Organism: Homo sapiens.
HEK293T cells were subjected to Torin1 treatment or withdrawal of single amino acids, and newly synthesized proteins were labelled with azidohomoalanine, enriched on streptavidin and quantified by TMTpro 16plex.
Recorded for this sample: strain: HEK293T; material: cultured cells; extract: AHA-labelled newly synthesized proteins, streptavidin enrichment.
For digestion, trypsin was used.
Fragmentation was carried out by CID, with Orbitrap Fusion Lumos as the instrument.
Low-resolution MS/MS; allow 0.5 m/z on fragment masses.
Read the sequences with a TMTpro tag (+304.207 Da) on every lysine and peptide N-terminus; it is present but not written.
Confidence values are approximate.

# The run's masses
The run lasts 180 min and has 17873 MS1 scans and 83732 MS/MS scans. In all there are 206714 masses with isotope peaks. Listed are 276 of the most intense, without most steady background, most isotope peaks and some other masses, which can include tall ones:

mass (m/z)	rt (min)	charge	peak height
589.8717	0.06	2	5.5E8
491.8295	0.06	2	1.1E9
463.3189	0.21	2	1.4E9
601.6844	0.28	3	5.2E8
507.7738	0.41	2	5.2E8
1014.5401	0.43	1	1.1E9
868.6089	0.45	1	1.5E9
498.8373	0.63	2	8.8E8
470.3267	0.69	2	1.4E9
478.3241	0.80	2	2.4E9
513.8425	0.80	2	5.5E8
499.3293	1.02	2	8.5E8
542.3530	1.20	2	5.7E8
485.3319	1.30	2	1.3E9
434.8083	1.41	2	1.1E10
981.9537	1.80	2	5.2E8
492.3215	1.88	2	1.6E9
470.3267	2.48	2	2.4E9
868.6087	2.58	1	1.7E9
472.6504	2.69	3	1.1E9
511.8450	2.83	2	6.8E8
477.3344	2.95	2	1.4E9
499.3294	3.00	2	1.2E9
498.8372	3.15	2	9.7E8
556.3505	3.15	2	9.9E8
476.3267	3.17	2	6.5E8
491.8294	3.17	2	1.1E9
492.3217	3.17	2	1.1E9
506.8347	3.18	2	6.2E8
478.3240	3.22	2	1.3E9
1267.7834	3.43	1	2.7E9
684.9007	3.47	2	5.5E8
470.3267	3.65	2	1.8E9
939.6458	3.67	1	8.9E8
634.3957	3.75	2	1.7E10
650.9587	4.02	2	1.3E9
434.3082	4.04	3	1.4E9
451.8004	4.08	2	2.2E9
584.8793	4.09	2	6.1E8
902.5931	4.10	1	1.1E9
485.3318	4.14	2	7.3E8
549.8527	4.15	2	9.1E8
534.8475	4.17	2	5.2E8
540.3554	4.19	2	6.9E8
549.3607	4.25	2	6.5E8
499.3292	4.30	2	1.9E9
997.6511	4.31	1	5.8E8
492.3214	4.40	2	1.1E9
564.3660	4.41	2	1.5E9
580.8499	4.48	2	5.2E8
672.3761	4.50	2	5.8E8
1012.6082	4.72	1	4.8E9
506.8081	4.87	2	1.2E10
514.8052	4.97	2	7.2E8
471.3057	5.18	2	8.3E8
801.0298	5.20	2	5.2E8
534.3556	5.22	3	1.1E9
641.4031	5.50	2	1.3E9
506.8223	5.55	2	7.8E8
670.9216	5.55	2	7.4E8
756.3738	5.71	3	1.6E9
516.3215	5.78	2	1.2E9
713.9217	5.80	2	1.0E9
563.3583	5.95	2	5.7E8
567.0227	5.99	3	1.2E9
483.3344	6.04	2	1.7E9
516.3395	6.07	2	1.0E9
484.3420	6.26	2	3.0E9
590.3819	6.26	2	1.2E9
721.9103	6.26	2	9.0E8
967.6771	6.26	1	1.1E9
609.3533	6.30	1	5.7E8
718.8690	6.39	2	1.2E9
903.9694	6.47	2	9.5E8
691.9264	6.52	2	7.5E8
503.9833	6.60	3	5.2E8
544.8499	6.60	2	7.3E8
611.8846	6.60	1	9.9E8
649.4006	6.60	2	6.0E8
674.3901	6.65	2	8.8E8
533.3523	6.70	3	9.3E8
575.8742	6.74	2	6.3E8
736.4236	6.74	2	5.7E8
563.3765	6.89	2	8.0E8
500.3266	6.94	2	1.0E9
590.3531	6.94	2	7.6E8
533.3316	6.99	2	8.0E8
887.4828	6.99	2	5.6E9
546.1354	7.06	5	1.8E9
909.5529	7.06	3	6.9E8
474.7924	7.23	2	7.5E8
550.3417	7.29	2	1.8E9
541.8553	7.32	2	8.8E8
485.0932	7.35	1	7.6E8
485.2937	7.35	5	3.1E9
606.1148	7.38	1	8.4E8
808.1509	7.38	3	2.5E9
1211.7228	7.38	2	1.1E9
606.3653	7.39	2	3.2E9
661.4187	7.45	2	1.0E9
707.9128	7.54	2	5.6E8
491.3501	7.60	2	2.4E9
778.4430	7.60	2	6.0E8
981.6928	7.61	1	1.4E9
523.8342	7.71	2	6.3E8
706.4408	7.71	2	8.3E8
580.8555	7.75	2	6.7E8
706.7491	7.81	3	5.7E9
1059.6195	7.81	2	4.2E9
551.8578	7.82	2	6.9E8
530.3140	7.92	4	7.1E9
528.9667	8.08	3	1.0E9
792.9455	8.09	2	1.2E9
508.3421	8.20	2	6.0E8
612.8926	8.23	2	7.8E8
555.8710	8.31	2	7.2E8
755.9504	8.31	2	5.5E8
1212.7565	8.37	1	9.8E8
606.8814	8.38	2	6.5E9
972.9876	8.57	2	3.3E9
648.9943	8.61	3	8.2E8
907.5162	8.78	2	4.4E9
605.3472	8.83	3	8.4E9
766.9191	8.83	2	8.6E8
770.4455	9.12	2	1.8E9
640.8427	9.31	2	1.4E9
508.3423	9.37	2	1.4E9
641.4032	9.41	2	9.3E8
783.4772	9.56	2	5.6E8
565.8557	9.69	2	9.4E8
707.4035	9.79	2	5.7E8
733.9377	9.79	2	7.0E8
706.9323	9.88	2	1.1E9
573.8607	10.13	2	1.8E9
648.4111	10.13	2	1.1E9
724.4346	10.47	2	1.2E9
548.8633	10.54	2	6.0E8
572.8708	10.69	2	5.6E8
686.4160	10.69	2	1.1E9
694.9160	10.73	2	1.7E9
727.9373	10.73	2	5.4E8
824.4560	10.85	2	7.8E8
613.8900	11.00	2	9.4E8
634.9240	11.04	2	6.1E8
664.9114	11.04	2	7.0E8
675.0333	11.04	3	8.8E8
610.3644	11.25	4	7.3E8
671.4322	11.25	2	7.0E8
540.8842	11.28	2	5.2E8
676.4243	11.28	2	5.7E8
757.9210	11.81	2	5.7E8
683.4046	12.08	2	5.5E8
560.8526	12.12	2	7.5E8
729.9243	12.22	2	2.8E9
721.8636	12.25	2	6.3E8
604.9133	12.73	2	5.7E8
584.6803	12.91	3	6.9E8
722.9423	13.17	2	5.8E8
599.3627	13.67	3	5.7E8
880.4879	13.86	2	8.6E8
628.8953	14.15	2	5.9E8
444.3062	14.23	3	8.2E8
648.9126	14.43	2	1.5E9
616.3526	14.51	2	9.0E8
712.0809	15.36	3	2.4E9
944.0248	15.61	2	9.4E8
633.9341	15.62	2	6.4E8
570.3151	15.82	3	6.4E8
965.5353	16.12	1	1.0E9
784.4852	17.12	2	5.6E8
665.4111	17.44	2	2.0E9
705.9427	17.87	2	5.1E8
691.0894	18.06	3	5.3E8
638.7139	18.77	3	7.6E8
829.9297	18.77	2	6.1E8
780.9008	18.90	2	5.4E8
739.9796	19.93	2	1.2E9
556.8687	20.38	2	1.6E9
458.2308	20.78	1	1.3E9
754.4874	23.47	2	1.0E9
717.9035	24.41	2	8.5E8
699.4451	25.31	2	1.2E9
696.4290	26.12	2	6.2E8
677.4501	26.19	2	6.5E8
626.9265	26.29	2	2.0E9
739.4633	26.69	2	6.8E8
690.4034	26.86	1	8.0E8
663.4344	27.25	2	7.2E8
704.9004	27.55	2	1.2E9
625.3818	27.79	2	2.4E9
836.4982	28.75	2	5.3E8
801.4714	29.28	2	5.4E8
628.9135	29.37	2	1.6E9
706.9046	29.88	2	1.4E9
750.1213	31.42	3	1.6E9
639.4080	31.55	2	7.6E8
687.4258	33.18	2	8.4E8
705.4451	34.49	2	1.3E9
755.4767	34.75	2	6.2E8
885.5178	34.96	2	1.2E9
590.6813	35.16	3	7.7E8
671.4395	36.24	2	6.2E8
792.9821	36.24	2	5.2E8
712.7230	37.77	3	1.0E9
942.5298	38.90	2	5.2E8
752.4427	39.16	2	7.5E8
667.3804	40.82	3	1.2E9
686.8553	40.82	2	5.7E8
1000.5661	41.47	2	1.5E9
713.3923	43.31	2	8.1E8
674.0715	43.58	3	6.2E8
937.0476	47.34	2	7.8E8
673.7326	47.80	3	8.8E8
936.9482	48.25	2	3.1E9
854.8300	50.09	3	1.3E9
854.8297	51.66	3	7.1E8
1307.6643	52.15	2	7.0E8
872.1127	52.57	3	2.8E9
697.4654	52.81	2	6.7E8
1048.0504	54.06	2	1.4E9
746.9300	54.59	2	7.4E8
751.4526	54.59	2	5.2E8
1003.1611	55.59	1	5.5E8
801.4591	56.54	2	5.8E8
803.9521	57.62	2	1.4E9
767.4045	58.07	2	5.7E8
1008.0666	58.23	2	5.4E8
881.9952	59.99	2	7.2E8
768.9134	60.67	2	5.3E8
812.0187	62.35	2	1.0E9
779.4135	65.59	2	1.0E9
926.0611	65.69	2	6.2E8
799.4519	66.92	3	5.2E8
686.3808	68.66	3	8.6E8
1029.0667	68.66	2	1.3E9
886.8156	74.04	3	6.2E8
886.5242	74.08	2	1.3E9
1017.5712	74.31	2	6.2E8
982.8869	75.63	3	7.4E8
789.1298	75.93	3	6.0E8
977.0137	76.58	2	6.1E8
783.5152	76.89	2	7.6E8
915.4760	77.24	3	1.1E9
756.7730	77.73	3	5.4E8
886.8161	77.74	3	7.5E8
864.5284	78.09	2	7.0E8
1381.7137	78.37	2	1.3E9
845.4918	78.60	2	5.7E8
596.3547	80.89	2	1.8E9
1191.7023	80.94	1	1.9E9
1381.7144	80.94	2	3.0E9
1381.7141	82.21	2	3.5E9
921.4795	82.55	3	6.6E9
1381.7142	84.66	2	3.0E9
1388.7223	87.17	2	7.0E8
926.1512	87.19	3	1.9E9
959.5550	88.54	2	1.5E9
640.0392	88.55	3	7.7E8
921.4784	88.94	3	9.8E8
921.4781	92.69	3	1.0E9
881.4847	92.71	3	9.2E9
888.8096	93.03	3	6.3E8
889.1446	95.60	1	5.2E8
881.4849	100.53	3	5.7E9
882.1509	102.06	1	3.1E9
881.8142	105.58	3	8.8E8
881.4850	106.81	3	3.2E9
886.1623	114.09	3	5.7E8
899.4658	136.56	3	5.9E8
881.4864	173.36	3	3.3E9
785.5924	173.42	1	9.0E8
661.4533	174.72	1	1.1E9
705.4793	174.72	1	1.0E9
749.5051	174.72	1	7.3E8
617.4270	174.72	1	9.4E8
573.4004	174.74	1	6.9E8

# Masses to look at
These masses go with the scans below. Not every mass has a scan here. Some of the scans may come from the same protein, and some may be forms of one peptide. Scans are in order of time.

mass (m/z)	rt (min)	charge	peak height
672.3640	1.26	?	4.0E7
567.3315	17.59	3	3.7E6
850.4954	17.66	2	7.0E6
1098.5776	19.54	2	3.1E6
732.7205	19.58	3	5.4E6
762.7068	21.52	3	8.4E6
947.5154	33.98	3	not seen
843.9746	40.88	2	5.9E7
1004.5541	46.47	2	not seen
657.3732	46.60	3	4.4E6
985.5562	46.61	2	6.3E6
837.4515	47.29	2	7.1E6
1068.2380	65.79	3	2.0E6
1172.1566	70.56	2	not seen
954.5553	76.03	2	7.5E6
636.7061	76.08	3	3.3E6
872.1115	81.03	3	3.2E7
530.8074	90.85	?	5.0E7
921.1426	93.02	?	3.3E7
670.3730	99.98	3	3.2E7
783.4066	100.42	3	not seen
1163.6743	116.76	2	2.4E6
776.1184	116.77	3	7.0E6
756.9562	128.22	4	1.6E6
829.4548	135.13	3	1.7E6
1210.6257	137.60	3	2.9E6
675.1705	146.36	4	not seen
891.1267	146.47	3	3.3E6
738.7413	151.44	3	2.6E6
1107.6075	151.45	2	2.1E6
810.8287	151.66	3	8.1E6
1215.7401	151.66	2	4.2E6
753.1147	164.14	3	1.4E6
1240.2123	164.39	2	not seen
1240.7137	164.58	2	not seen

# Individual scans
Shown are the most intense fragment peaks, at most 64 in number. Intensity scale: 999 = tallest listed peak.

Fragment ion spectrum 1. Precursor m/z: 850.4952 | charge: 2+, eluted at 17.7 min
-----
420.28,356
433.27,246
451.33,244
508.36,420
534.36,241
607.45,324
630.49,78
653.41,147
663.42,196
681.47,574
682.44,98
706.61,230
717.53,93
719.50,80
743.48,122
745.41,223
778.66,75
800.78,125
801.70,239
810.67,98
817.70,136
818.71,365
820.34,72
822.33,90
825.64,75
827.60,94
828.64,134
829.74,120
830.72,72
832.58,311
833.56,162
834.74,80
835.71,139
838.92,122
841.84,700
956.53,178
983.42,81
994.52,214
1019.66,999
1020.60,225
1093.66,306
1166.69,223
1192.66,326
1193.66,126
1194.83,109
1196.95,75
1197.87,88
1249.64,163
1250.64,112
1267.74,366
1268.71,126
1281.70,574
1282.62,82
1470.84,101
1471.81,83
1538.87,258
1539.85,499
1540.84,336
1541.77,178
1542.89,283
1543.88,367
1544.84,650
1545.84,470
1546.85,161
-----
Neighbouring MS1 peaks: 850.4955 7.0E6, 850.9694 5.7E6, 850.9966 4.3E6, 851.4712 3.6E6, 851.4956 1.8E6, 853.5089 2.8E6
Peak labels:
451.33 → y1 +K
508.36 → y2 +G
607.45 → y3 +V
706.61 → y4 +V
1019.66 → y7 +PSE
1166.69 → y8 +F
1267.74 → y9 +T
433.27 → b1 +Q
534.36 → b2 +T
681.47 → b3 +F
778.66 → b4 +P
994.52 → b6 +SE
1093.66 → b7 +V
1192.66 → b8 +V
1249.64 → b9 +G
663.42 → b3-18
653.41 → a3
841.84 → precursor-18^2
682.44 → b3+i
1020.60 → y7+i
1193.66 → b8+i
1250.64 → b9+i
1268.71 → y9+i
Top candidate: QTFPSEVVGK, 99%
From: Telomere-associated protein RIF1 (RIF1, Q5UIP0)

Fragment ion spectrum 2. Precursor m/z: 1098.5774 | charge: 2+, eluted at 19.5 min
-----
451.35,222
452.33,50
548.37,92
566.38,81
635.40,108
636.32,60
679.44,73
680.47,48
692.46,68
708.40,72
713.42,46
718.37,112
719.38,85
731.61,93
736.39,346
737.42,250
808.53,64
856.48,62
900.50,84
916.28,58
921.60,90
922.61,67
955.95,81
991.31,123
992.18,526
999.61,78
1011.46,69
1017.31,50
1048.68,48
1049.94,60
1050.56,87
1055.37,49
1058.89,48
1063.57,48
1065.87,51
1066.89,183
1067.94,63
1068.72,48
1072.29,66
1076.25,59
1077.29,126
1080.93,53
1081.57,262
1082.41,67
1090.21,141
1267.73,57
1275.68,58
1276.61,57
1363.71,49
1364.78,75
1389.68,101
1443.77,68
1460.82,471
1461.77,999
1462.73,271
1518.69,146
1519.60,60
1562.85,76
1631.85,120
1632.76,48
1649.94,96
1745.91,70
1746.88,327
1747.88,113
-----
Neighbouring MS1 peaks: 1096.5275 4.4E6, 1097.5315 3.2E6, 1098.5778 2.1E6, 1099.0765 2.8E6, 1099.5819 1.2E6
Peak labels:
451.35 → y1 +K
566.38 → y2 +D
679.44 → y3 +L
808.53 → y4 +E
921.60 → y5 +L
1050.56 → y6 +E
1363.71 → y9 +PSE
1460.82 → y10 +P
548.37 → b2 +NE
635.40 → b3 +S
736.39 → b4 +T
1275.68 → b9
1745.91 → b13
1443.77 → y10-17
1631.85 → y12-17
718.37 → b4-18
999.61 → b7-18
708.40 → a4
452.33 → y1+i
922.61 → y5+i
1276.61 → b9+i
1632.76 → y12-17+i
Top candidate: NESTPPSEELELDK, 99%
From: tRNA methyltransferase 10 homolog C (TRMT10C, Q7L0Y3)

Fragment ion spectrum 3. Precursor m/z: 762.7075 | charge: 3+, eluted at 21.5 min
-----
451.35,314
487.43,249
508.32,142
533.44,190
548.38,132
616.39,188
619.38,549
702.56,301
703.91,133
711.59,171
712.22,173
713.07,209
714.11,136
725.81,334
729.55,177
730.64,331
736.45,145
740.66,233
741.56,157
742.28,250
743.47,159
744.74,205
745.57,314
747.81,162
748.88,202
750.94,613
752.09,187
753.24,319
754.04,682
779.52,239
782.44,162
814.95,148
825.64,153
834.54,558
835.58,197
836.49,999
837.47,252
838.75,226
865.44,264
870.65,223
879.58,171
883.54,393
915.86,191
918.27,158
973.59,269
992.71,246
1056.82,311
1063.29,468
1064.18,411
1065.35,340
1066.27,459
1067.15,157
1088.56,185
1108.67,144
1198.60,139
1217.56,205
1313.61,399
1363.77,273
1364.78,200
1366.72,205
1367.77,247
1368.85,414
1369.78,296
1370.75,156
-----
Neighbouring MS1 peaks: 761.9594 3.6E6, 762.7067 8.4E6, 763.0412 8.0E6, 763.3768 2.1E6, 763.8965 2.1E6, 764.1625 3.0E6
Peak labels:
616.39 → y5
779.52 → y6 +Y
836.49 → y7 +G
973.59 → y8 +H
487.43 → y8^2
1088.56 → y9 +D
1217.56 → y10 +E
702.56 → y11^2 +W
753.24 → y12^2 +T
834.54 → y13^2 +Y
619.38 → b3 +AQD
782.44 → b4 +Y
883.54 → b5 +T
1198.60 → b7 +WE
1313.61 → b8 +D
725.81 → b9^2 +H
879.58 → b12^2 +GYS
992.71 → b14^2 +LI
1056.82 → b15^2 +Q
865.44 → b5-18
745.57 → b10-18^2
870.65 → b12-18^2
837.47 → y7+i
Top candidate: AQDYTWEDHGYSLIQR, 99%
From: Sestrin-2 (SESN2, P58004)

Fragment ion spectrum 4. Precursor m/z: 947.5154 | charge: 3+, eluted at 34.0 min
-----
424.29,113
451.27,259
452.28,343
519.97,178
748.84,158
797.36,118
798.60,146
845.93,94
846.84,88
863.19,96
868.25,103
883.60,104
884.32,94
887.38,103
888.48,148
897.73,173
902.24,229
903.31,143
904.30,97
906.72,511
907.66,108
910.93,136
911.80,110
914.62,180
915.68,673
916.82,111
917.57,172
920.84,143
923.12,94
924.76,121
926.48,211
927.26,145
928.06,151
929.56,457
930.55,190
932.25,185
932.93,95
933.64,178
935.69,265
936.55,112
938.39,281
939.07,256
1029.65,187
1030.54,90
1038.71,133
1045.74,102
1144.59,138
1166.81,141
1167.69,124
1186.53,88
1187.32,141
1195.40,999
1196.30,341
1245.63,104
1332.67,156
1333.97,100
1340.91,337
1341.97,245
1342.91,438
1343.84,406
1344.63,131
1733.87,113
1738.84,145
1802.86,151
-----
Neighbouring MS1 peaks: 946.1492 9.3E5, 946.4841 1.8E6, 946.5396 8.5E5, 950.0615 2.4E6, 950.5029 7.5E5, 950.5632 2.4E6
Peak labels:
451.27 → y1 +K
915.68 → y5
1029.65 → y6 +N
1144.59 → y7 +D
1245.63 → y8 +T
1802.86 → y13
902.24 → y13^2
1195.40 → y16^2 +PGK
797.36 → y16^3
452.28 → b1 +F
1038.71 → b4 +PGK
519.97 → b4^2
1333.97 → b7 +PPT
798.60 → b9^2 +YV
906.72 → b11^2 +TD
424.29 → a1
916.82 → y5+i
1030.54 → y6+i
Top candidate: FPGKPPTYVTDNGYEDK, 99%
From: UDP-N-acetylglucosamine transferase subunit ALG13 (ALG13, Q9NP73)

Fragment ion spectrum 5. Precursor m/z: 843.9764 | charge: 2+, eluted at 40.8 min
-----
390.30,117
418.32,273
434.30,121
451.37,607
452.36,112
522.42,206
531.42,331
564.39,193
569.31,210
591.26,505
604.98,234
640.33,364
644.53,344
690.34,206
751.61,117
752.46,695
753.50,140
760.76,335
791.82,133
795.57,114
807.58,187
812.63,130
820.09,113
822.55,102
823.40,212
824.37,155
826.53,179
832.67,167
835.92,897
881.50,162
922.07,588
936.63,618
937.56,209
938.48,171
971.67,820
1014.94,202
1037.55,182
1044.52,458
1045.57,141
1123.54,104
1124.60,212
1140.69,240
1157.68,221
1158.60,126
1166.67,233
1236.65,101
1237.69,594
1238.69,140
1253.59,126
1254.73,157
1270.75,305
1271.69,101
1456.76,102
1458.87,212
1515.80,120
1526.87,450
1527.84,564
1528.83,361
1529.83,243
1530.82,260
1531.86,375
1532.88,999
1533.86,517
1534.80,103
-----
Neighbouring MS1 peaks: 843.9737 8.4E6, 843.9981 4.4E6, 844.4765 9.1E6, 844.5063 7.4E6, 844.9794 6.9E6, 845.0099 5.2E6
Peak labels:
451.37 → y1 +K
822.55 → b5
1236.65 → b9
434.30 → y1-17
564.39 → y2 or b3
1123.54 → y7 or b8
835.92 → precursor-17^2
452.36 → y1+i
Top candidate: ATSEEDVSIK, 55%; none of these, 45%
From: Telomere-associated protein RIF1 (RIF1, Q5UIP0), if the peptide is right

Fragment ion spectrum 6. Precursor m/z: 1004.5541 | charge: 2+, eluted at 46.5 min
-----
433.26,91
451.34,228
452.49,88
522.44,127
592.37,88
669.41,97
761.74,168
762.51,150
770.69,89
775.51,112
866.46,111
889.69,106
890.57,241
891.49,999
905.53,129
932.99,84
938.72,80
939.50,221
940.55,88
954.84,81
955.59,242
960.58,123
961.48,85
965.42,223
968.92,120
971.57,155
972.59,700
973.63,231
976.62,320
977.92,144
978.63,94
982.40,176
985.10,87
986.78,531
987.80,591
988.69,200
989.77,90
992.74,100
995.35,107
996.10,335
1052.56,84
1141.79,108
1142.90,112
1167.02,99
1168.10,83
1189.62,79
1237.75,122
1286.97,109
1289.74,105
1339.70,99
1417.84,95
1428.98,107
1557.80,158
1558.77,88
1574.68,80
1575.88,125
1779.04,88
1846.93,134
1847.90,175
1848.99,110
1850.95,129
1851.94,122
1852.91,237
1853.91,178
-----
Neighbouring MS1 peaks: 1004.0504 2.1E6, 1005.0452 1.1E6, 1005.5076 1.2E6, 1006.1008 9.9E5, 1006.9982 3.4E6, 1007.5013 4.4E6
Peak labels:
451.34 → y1 +K
522.44 → y2 +A
669.41 → y3 +F
770.69 → y4 +T
955.59 → y6 +NA
1141.79 → y7 +W
1574.68 → y11
433.26 → b1 +Q
866.46 → b5
1052.56 → b6 +W
1237.75 → b8 +NA
1557.80 → y11-17
995.35 → precursor-18^2
452.49 → y1+i
1558.77 → y11-17+i
Top candidate: QSAQFWNATFAK isolated at M+1, 90%
From: Telomere-associated protein RIF1 (RIF1, Q5UIP0)

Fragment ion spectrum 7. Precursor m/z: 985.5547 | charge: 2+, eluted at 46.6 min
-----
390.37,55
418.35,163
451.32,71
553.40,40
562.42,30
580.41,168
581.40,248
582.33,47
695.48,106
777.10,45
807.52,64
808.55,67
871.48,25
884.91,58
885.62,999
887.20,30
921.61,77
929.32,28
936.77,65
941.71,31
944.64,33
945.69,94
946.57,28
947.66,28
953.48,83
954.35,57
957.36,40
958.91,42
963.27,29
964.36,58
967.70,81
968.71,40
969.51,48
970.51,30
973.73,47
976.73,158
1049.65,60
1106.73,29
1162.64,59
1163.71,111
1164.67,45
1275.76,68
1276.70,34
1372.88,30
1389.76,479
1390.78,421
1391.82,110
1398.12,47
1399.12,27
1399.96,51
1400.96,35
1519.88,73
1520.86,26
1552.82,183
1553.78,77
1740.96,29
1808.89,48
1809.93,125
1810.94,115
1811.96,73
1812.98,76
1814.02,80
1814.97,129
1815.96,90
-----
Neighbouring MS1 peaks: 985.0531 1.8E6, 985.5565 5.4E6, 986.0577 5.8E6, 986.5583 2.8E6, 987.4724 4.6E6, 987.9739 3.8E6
Peak labels:
451.32 → y1 +K
580.41 → y2 +E
695.48 → y3 +D
808.55 → y4 +L
1106.73 → y7 +GQL
1163.71 → y8 +G
1389.76 → y10 +PE
1552.82 → y11 +Y
777.10 → y11^2
418.35 → b1 +L
581.40 → b2 +Y
807.52 → b4 +PE
1162.64 → b8
1519.88 → b11 +LDE
562.42 → y2-18
390.37 → a1
553.40 → a2
976.73 → precursor-18^2
1164.67 → y8+i
1520.86 → b11+i
1553.78 → y11+i
Top candidate: LYPEGGQLLDEK, 99%
From: Sestrin-2 (SESN2, P58004)

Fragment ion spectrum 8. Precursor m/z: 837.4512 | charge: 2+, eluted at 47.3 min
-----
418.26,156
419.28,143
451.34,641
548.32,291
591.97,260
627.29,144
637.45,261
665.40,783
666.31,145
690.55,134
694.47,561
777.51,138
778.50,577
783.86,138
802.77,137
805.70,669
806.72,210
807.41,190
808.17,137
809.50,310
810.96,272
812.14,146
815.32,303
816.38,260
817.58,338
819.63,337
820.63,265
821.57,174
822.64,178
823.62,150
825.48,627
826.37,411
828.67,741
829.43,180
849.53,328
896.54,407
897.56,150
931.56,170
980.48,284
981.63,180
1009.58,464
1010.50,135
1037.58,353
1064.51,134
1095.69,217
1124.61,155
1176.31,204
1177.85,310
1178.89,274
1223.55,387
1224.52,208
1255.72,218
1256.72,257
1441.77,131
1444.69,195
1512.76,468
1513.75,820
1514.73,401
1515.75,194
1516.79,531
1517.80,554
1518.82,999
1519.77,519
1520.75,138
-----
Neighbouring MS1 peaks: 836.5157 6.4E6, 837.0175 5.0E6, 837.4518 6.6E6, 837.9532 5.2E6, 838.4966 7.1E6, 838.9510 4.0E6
Peak labels:
451.34 → y1 +K
637.45 → y2 +W
694.47 → y3 +G
825.48 → y4 +M
896.54 → y5 +A
1009.58 → y6 +I
1124.61 → y7 +D
1255.72 → y8 +M
419.28 → b1 +N
665.40 → b3 +MD
778.50 → b4 +I
849.53 → b5 +A
980.48 → b6 +M
1037.58 → b7 +G
1223.55 → b8 +W
828.67 → precursor-18^2
666.31 → b3+i
826.37 → y4+i
897.56 → y5+i
981.63 → b6+i
1010.50 → y6+i
1224.52 → b8+i
Top candidate: NMDIAMGWK, 99%
From: tRNA methyltransferase 10 homolog C (TRMT10C, Q7L0Y3)

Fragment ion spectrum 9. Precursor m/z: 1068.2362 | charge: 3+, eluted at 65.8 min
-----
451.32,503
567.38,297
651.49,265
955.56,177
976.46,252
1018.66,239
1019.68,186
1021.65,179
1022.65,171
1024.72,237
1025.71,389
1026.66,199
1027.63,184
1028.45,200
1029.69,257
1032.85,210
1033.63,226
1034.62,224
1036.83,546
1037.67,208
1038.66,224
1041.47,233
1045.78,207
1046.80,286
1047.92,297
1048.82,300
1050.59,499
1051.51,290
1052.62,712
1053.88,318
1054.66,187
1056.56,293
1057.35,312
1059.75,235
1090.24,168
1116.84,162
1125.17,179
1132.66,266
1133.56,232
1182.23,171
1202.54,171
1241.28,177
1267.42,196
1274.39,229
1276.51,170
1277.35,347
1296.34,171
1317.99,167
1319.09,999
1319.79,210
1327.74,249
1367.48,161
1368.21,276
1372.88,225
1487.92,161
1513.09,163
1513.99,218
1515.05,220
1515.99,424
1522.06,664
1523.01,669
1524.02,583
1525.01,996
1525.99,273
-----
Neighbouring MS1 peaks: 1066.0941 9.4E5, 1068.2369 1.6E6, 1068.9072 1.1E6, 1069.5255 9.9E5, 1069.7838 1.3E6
Peak labels:
451.32 → y1 +K
651.49 → y3 +TV
1025.71 → y7
1125.17 → y18^2
1182.23 → y19^2 +N
1319.09 → y22^2 +GSE
567.38 → b2 +FD
1026.66 → y7+i
Top candidate: FDGSENRPFSPSPLN[Deamidated]NISSTVTVK, 20%; FDGSEN[Deamidated]RPFSPSPLNNISSTVTVK, 15%; FDGSENRPFSPSPLNN[Deamidated]ISSTVTVK, 10%; none of these, 55%
Same sequence; the site is what is uncertain.
From: Telomere-associated protein RIF1 (RIF1, Q5UIP0), if the peptide is right

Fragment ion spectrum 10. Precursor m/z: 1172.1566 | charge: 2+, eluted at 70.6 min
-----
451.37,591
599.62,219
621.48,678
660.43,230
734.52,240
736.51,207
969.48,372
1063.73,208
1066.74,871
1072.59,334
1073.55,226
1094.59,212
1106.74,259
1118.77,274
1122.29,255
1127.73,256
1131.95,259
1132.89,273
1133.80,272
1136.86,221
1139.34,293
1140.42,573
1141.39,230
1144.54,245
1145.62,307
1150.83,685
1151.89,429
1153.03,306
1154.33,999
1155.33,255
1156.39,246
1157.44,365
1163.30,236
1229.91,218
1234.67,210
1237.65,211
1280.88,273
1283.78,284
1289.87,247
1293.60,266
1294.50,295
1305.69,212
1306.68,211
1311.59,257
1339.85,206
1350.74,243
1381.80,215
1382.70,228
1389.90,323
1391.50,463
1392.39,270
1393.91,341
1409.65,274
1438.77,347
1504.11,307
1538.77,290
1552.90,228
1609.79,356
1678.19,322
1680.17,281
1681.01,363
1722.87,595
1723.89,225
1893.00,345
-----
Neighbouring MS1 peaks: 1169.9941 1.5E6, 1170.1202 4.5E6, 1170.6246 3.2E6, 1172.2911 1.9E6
Peak labels:
451.37 → y1 +K
621.48 → y3 +GL
734.52 → y4 +I
1106.74 → y8
1280.88 → y10 +SS
1381.80 → y11 +T
1438.77 → y12 +G
1552.90 → y13 +N
660.43 → b3 +ELL
1063.73 → b7
1237.65 → b9 +SS
1409.65 → b11 +TA
1538.77 → b12 +E
1609.79 → b13 +A
1722.87 → b14 +I
1893.00 → b16 +GL
1163.30 → precursor-18^2
1382.70 → y11+i
1723.89 → b14+i
Top candidate: ELLMNGTSSTAEAIGLK, 99%
From: Double-stranded RNA-binding protein Staufen homolog 2 (STAU2, Q9NUL3)

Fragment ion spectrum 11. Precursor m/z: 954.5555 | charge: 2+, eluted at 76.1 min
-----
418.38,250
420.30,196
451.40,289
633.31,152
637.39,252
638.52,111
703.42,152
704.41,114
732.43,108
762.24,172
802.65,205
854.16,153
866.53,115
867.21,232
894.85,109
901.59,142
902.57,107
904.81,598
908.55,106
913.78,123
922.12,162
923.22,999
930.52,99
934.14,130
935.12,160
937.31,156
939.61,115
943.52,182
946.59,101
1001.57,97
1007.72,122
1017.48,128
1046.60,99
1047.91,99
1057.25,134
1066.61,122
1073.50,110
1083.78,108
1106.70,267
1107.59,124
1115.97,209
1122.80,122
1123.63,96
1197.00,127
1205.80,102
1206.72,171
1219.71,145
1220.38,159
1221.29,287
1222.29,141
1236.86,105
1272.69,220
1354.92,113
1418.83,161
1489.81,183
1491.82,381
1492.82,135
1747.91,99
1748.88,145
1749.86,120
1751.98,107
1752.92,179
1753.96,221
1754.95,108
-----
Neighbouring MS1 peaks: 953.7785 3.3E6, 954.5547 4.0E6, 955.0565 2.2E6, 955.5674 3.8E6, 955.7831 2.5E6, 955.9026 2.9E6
Peak labels:
451.40 → y1 +K
637.39 → y2 +W
908.55 → y5 +SAI
1007.72 → y6 +V
1106.70 → y7 +V
1205.80 → y8 +V
420.30 → b1 +D
703.42 → b4 +APD
901.59 → b6 +VV
732.43 → y3-18
638.52 → y2+i
1107.59 → y7+i
Top candidate: DAPDVVVSAIWK, 90%
From: Telomere-associated protein RIF1 (RIF1, Q5UIP0)

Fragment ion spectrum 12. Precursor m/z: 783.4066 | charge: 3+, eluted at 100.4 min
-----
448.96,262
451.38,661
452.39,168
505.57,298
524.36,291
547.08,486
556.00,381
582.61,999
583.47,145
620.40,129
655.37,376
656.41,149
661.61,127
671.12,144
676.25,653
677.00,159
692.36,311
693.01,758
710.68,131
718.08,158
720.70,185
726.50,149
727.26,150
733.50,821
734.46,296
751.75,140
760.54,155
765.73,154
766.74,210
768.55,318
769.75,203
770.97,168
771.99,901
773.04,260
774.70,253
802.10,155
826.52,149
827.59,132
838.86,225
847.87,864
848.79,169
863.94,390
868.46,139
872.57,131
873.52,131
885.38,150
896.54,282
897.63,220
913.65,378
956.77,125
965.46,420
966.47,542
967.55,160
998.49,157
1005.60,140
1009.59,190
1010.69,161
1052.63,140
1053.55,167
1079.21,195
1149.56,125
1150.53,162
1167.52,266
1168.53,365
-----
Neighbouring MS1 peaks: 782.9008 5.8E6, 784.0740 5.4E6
Peak labels:
524.36 → y4
655.37 → y5 +M
868.46 → y7 +NV
965.46 → y8 +P
1052.63 → y9 +S
1167.52 → y10 +D
620.40 → b3 +DSI
733.50 → b4 +I
896.54 → b5 +Y
1009.59 → b6 +L
692.36 → b10^2
847.87 → b13^2 +PNV
656.41 → y5+i
734.46 → b4+i
Top candidate: DSIIYLTADSPNVMTTFR, 99%
From: tRNA methyltransferase 10 homolog C (TRMT10C, Q7L0Y3)

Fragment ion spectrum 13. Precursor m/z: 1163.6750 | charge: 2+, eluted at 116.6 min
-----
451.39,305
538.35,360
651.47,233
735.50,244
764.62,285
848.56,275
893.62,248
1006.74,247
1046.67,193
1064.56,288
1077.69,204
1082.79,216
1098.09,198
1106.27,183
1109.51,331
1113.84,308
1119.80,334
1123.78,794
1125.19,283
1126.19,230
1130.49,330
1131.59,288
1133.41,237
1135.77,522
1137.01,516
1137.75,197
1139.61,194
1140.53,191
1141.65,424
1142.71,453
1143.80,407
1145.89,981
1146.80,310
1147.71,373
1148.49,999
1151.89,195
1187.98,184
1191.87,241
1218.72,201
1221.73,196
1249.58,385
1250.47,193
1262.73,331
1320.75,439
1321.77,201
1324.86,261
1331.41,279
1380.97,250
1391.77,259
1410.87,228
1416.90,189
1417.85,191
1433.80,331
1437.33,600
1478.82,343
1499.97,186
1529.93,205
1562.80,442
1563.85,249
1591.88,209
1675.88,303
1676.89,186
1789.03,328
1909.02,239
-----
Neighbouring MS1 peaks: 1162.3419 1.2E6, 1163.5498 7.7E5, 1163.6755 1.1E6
Peak labels:
451.39 → y1 +K
538.35 → y2 +S
651.47 → y3 +L
764.62 → y4 +L
893.62 → y5 +E
1006.74 → y6 +L
1077.69 → y7 +A
1191.87 → y8 +N
1262.73 → y9 +A
1391.77 → y10 +E
1478.82 → y11 +S
1591.88 → y12 +L
1909.02 → y15 +TSE
735.50 → b4
848.56 → b5 +L
1064.56 → b7 +SE
1249.58 → b9 +AN
1320.75 → b10 +A
1433.80 → b11 +L
1562.80 → b12 +E
1675.88 → b13 +L
1789.03 → b14 +L
1046.67 → b7-18
1250.47 → b9+i
1321.77 → b10+i
1563.85 → b12+i
1676.89 → b13+i
Top candidate: ITSELSEANALELLSK, 99%
From: Telomere-associated protein RIF1 (RIF1, Q5UIP0)

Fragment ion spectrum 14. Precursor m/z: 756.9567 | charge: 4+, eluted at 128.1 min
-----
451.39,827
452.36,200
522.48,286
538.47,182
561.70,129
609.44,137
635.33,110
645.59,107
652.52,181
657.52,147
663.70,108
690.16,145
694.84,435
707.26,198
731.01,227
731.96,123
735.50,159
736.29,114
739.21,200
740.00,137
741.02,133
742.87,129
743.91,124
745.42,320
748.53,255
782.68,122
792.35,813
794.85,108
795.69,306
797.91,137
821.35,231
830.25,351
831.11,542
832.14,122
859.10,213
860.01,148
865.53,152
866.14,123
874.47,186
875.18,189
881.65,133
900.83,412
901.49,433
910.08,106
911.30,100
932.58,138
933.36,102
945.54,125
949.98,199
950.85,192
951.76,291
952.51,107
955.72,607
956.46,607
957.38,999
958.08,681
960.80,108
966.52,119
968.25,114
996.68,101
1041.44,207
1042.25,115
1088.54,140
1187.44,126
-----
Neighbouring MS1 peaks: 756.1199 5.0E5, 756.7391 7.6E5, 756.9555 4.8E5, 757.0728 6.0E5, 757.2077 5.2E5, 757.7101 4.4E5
Peak labels:
451.39 → y1 +K
538.47 → y2 +S
652.52 → y3 +N
1041.44 → b13^2
1187.44 → b15^2 +YE
830.25 → b16^3 +N
635.33 → y3-17
694.84 → y9^2 or b13^3
452.36 → y1+i
Top candidate: KIFATLTRPLALFYENSK, 95%
From: Telomere-associated protein RIF1 (RIF1, Q5UIP0)

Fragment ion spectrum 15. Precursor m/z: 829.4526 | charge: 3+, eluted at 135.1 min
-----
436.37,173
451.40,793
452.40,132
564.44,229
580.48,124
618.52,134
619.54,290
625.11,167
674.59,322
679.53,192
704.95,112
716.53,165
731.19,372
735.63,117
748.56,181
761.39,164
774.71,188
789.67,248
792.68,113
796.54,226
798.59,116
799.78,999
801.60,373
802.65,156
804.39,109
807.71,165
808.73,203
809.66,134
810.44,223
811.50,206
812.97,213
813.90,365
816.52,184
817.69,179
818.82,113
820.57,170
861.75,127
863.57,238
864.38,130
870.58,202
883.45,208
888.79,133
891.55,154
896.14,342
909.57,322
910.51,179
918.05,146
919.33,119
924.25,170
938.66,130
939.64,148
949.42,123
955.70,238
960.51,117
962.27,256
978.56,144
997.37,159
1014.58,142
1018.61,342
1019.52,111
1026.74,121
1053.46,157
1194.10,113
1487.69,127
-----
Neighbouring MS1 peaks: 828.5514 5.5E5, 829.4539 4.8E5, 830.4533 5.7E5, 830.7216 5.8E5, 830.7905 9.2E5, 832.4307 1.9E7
Peak labels:
451.40 → y1 +K
564.44 → y2 +I
679.53 → y3 +D
939.64 → y5 +EM
789.67 → y11^2
949.42 → y14^2 +GYV
436.37 → b1 +M
909.57 → b6
625.11 → b9^2 +PEI
674.59 → b10^2 +V
731.19 → b11^2 +I
774.71 → b12^2 +S
962.27 → b15^2 +EMD
1018.61 → b16^2 +I
891.55 → b6-18
978.56 → a7
810.44 → b5 or y4
452.40 → y1+i
910.51 → b6+i
Top candidate: MPGGYVPEIVISEMDIK, 99%
From: UDP-N-acetylglucosamine transferase subunit ALG13 (ALG13, Q9NP73)

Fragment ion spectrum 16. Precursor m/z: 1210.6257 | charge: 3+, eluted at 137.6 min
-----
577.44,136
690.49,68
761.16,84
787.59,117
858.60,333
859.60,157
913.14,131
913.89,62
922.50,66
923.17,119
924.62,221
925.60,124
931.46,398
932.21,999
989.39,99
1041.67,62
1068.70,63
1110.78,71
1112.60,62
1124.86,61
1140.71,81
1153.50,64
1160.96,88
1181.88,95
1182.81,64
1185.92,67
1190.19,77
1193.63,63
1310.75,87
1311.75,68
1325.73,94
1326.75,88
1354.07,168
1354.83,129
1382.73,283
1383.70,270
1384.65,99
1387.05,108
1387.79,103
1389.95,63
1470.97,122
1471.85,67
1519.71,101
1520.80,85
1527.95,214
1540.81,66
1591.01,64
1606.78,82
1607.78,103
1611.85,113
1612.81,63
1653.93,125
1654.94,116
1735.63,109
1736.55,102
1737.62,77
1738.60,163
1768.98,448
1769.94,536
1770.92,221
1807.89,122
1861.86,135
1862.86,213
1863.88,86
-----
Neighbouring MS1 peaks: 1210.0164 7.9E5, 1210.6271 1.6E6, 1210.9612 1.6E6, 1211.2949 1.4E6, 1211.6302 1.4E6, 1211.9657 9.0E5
Peak labels:
690.49 → y6
924.62 → y8 +AY
1140.71 → y10 +TD
1325.73 → y12 +GQ
1382.73 → y13 +G
1519.71 → y14 +H
1606.78 → y15 +S
1861.86 → y18 +PSA
931.46 → y18^2
989.39 → y19^2 +D
1160.96 → y22^2 +TLE
1387.05 → y26^2
787.59 → b5
858.60 → b6 +A
1068.70 → b8 +PL
1310.75 → b10 +LE
1653.93 → b13 +TLE
1768.98 → b14 +D
1124.86 → b19^2
1153.50 → b20^2 +G
1354.07 → b24^2
1470.97 → b26^2 +AY
922.50 → y18-18^2
577.44 → y5 or b3
1181.88 → b21^2 or b9
859.60 → b6+i
925.60 → y8+i
1311.75 → b10+i
1326.75 → y12+i
1383.70 → y13+i
1520.80 → y14+i
1607.78 → y15+i
1654.94 → b13+i
1769.94 → b14+i
Top candidate: GQSPLAPLLETLEDPSASHGGQTDAYLTLTSR, 90%
From: Telomere-associated protein RIF1 (RIF1, Q5UIP0)

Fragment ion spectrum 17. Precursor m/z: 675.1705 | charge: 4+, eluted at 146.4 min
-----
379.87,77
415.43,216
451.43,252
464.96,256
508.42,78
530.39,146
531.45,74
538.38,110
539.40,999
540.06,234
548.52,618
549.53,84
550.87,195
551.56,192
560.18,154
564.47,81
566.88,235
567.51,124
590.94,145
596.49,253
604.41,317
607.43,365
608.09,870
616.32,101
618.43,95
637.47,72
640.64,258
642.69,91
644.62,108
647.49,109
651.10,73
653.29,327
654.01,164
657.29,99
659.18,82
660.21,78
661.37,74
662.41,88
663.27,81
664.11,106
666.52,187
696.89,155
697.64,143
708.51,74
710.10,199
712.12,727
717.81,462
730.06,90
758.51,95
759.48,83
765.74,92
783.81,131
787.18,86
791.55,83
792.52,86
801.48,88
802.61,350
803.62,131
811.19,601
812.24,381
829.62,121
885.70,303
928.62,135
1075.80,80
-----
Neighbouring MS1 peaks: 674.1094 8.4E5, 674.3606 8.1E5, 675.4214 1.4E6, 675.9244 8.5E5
Peak labels:
451.43 → y1 +K
548.52 → y2 +P
539.40 → y4^2 +PK
596.49 → y5^2 +N
710.10 → y7^2 +IN
783.81 → y8^2 +F
885.70 → y10^2 +FG
590.94 → y10^3
644.62 → b3 +IIL
758.51 → b4 +N
379.87 → b4^2
829.62 → b5 +A
928.62 → b6 +V
566.88 → b8^2 +FG
640.64 → b9^2 +F
696.89 → b10^2 +I
811.19 → b12^2 +NN
549.53 → y2+i
Top candidate: IILNAVFGFINNPKPK, 99%
From: Torsin-1A (TOR1A, O14656)

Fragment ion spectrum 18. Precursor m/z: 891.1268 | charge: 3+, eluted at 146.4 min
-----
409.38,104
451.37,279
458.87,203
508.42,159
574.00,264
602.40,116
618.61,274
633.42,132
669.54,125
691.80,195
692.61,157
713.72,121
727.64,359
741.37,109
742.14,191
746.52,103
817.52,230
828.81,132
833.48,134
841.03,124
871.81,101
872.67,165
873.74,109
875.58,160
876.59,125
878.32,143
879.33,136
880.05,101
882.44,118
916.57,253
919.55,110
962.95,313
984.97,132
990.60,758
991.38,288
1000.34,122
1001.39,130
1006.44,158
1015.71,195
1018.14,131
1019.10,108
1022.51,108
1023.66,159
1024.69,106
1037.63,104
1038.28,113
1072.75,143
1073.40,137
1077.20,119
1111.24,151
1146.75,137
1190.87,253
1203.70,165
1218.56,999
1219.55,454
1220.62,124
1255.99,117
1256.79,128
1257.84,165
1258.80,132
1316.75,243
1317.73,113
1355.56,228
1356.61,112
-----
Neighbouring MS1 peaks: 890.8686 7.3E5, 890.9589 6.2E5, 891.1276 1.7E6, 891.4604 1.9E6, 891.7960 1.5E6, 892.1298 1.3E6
Peak labels:
1006.44 → y7
1218.56 → y9 +PD
1355.56 → y10 +H
828.81 → y13^2 +MGL
1077.20 → y18^2
633.42 → b3 +VDN
746.52 → b4 +L
817.52 → b5 +A
916.57 → b6 +V
1015.71 → b7 +V
1146.75 → b8 +M
1203.70 → b9 +G
1316.75 → b10 +L
727.64 → b11^2 +H
833.48 → b13^2 +PD
508.42 → y3 or b7^2
1219.55 → y9+i
1317.73 → b10+i
1356.61 → y10+i
Top candidate: VDNLAVVMGLHPDYFTSFWR, 99%
From: Sestrin-2 (SESN2, P58004)

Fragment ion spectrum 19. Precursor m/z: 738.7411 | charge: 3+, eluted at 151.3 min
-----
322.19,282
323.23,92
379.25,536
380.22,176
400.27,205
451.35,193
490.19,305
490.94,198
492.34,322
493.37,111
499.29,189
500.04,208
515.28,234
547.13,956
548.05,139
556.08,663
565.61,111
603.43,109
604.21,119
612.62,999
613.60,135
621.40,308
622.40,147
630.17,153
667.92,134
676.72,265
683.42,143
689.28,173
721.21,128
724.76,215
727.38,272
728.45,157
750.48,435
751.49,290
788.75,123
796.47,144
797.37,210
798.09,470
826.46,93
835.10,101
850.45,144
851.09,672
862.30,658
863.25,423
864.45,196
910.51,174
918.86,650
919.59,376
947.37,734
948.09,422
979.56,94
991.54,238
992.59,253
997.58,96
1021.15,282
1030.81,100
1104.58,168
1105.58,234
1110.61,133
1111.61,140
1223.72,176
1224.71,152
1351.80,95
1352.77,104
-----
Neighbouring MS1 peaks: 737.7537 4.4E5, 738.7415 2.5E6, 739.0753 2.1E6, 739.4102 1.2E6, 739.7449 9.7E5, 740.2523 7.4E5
Peak labels:
322.19 → y2 +FR
379.25 → y3 +G
492.34 → y4 +L
621.40 → y5 +E
750.48 → y6 +E
991.54 → y8 +QL
1104.58 → y9 +L
683.42 → b4
796.47 → b5 +I
910.51 → b6 +N
997.58 → b7 +S
1110.61 → b8 +L
556.08 → b8^2
1223.72 → b9 +L
612.62 → b9^2
1351.80 → b10 +Q
676.72 → b10^2
862.30 → b13^2 +LEE
918.86 → b14^2 +L
947.37 → b15^2 +G
979.56 → b7-18
547.13 → b8-18^2
603.43 → b9-18^2 or y5-18
380.22 → y3+i
493.37 → y4+i
622.40 → y5+i
1224.71 → b9+i
Top candidate: SGSFINSLLQLEELGFR, 99%
From: Telomere-associated protein RIF1 (RIF1, Q5UIP0)

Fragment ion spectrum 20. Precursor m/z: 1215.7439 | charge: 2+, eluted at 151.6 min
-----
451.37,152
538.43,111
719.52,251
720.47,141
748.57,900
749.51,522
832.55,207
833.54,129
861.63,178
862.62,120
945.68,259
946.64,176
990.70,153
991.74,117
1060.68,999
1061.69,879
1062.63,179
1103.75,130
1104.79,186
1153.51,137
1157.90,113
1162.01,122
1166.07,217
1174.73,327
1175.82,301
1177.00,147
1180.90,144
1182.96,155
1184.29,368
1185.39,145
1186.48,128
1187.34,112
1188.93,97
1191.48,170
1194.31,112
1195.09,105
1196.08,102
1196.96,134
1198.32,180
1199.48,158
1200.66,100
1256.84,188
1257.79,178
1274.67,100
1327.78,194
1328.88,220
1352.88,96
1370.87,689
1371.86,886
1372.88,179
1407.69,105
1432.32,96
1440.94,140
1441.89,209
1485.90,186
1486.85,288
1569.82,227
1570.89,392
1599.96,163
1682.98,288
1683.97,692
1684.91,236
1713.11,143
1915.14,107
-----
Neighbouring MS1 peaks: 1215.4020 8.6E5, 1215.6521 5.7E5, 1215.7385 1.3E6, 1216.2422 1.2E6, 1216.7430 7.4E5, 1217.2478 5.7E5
Peak labels:
451.37 → y1 +K
538.43 → y2 +S
748.57 → y4 +PL
861.63 → y5 +I
990.70 → y6 +E
1103.75 → y7 +L
1174.73 → y8 +A
1370.87 → y10 +PV
1485.90 → y11 +D
719.52 → b4
832.55 → b5 +I
945.68 → b6 +I
1060.68 → b7 +D
1327.78 → b10 +PVA
1440.94 → b11 +L
1569.82 → b12 +E
1682.98 → b13 +I
1352.88 → y10-18
1256.84 → b9 or y9-17
720.47 → b4+i
749.51 → y4+i
833.54 → b5+i
862.62 → y5+i
946.64 → b6+i
991.74 → y6+i
1175.82 → y8+i
Top candidate: LVSDIIDPVALEIPLSK, 90%
From: Telomere-associated protein RIF1 (RIF1, Q5UIP0)

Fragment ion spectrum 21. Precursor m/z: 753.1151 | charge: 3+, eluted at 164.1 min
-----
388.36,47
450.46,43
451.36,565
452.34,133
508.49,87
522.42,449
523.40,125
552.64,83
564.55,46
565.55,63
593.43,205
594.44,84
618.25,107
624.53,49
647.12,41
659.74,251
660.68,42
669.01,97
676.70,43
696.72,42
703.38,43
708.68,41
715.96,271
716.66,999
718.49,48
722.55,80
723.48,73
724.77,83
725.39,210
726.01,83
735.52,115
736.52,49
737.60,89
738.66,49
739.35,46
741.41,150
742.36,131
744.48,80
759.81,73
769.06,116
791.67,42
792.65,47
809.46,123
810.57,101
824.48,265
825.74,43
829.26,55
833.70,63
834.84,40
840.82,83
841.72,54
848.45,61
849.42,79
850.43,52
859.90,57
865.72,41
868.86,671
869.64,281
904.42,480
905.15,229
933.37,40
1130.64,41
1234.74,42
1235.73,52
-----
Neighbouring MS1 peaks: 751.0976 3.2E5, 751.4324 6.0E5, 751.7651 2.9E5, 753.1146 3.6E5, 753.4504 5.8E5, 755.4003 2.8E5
Peak labels:
451.36 → y1 +K
522.42 → y2 +A
593.43 → y3 +A
722.55 → y4 +E
809.46 → y5 +S
1234.74 → b9
618.25 → b9^2
725.39 → b11^2 +TI
868.86 → b14^2 +SEA
904.42 → b15^2 +A
552.64 → b8-18^2
715.96 → b11-18^2
452.34 → y1+i
523.40 → y2+i
594.44 → y3+i
Top candidate: LGALLDSFITISEAAK, 90%
From: Protein CUSTOS (CUSTOS, Q96C57)

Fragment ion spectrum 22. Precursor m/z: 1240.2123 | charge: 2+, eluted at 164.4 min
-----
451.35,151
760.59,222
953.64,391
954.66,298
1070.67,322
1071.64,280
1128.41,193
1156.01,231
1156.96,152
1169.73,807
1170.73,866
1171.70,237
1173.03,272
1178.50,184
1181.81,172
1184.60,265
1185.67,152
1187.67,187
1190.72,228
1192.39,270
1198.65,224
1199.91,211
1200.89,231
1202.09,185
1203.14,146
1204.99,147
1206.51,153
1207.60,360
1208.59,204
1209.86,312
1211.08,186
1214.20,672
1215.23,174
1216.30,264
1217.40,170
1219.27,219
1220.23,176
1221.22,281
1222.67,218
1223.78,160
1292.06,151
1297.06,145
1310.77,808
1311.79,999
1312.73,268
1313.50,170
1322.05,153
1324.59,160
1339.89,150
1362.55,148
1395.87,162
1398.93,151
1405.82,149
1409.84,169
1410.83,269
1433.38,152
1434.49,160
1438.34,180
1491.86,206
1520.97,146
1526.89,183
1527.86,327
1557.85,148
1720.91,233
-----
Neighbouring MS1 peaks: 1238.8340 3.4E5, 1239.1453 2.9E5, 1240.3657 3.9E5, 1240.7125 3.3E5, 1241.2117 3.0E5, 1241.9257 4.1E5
Peak labels:
451.35 → y1 +K
953.64 → y5
1310.77 → y8 +PFL
1409.84 → y9 +V
760.59 → b4
1070.67 → b6 +YF
1169.73 → b7 +V
1526.89 → b10 +PFL
1395.87 → b9-18
954.66 → y5+i
Top candidate: NLIDYFVPFLPLEYK, 90%
From: Torsin-1A (TOR1A, O14656)

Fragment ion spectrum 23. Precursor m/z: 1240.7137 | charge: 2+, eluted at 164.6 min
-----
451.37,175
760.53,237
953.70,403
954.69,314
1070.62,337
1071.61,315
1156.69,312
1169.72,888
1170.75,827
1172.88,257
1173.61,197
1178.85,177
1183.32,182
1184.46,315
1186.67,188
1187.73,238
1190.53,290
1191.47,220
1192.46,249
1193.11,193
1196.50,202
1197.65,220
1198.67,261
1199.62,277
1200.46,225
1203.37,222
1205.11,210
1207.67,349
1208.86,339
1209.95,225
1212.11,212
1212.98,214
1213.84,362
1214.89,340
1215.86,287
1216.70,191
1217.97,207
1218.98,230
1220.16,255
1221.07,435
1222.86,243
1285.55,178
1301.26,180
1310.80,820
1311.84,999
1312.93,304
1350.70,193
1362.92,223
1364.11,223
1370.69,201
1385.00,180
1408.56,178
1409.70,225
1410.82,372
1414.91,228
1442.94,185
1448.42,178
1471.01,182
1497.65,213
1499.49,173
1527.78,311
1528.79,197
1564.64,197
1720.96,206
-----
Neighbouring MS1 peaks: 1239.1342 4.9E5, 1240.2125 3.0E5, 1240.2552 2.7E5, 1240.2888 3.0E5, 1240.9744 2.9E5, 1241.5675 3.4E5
Peak labels:
451.37 → y1 +K
953.70 → y5
1213.84 → y7 +FL
1310.80 → y8 +P
760.53 → b4
1070.62 → b6 +YF
1169.72 → b7 +V
954.69 → y5+i
1170.75 → b7+i
1214.89 → y7+i
Top candidate: NLIDYFVPFLPLEYK isolated at M+1, 60%; N[Deamidated]LIDYFVPFLPLEYK, 5%; none of these, 35%
Either deamidation, or the instrument picked a heavier isotope.
From: Torsin-1A (TOR1A, O14656), if the peptide is right

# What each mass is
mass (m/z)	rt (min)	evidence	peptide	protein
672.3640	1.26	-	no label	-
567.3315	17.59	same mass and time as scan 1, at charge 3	QTFPSEVVGK	RIF1
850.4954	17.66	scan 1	QTFPSEVVGK	RIF1
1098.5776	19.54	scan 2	NESTPPSEELELDK	TRMT10C
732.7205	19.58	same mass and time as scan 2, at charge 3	NESTPPSEELELDK	TRMT10C
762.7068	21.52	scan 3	AQDYTWEDHGYSLIQR	SESN2
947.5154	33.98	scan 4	FPGKPPTYVTDNGYEDK	ALG13
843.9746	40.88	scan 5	ATSEEDVSIK (uncertain)	RIF1, if the peptide is right
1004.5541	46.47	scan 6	QSAQFWNATFAK isolated at M+1	RIF1
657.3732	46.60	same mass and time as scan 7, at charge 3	LYPEGGQLLDEK	SESN2
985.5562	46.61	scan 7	LYPEGGQLLDEK	SESN2
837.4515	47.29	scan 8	NMDIAMGWK	TRMT10C
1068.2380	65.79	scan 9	FDGSENRPFSPSPLN[Deamidated]NISSTVTVK (only a guess)	RIF1, if the peptide is right
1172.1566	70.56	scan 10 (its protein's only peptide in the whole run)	ELLMNGTSSTAEAIGLK	STAU2 (rests on one peptide)
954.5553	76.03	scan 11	DAPDVVVSAIWK	RIF1
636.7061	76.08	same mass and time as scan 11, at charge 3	DAPDVVVSAIWK	RIF1
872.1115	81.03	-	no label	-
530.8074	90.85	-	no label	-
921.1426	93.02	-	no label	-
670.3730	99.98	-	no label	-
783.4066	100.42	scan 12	DSIIYLTADSPNVMTTFR	TRMT10C
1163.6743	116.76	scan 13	ITSELSEANALELLSK	RIF1
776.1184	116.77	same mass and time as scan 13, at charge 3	ITSELSEANALELLSK	RIF1
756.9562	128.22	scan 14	KIFATLTRPLALFYENSK	RIF1
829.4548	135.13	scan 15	MPGGYVPEIVISEMDIK	ALG13
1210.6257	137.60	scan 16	GQSPLAPLLETLEDPSASHGGQTDAYLTLTSR	RIF1
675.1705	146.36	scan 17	IILNAVFGFINNPKPK	TOR1A
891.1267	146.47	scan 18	VDNLAVVMGLHPDYFTSFWR	SESN2
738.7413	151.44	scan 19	SGSFINSLLQLEELGFR	RIF1
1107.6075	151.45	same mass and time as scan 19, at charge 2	SGSFINSLLQLEELGFR	RIF1
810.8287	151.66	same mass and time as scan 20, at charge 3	LVSDIIDPVALEIPLSK	RIF1
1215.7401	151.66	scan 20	LVSDIIDPVALEIPLSK	RIF1
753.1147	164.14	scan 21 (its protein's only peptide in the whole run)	LGALLDSFITISEAAK	CUSTOS (rests on one peptide)
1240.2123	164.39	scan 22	NLIDYFVPFLPLEYK	TOR1A
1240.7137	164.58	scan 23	NLIDYFVPFLPLEYK isolated at M+1 (uncertain)	TOR1A, if the peptide is right

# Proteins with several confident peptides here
- Scans 1, 6, 11, 13, 14, 16, 19 and 20: 8 peptides of Telomere-associated protein RIF1 (RIF1, Q5UIP0). These scans cover residues 5-36, 88-103, 126-135, 267-283, 492-503, 853-870, 930-941 and 2399-2415 of its 2472 residues. Scans 5 and 9 may belong here too.
- Scans 2, 8 and 12: 3 peptides of tRNA methyltransferase 10 homolog C (TRMT10C, Q7L0Y3). These scans cover residues 52-65, 186-194 and 285-302 of its 403 residues.
- Scans 3, 7 and 18: 3 peptides of Sestrin-2 (SESN2, P58004). These scans cover residues 76-95 and 339-366 of its 480 residues.
- Scans 4 and 15: 2 peptides of UDP-N-acetylglucosamine transferase subunit ALG13 (ALG13, Q9NP73). These scans cover residues 319-335 and 568-584 of its 1137 residues.
- Scans 17 and 22: 2 peptides of Torsin-1A (TOR1A, O14656). These scans cover residues 78-93 and 261-275 of its 332 residues. Scan 23 may belong here too.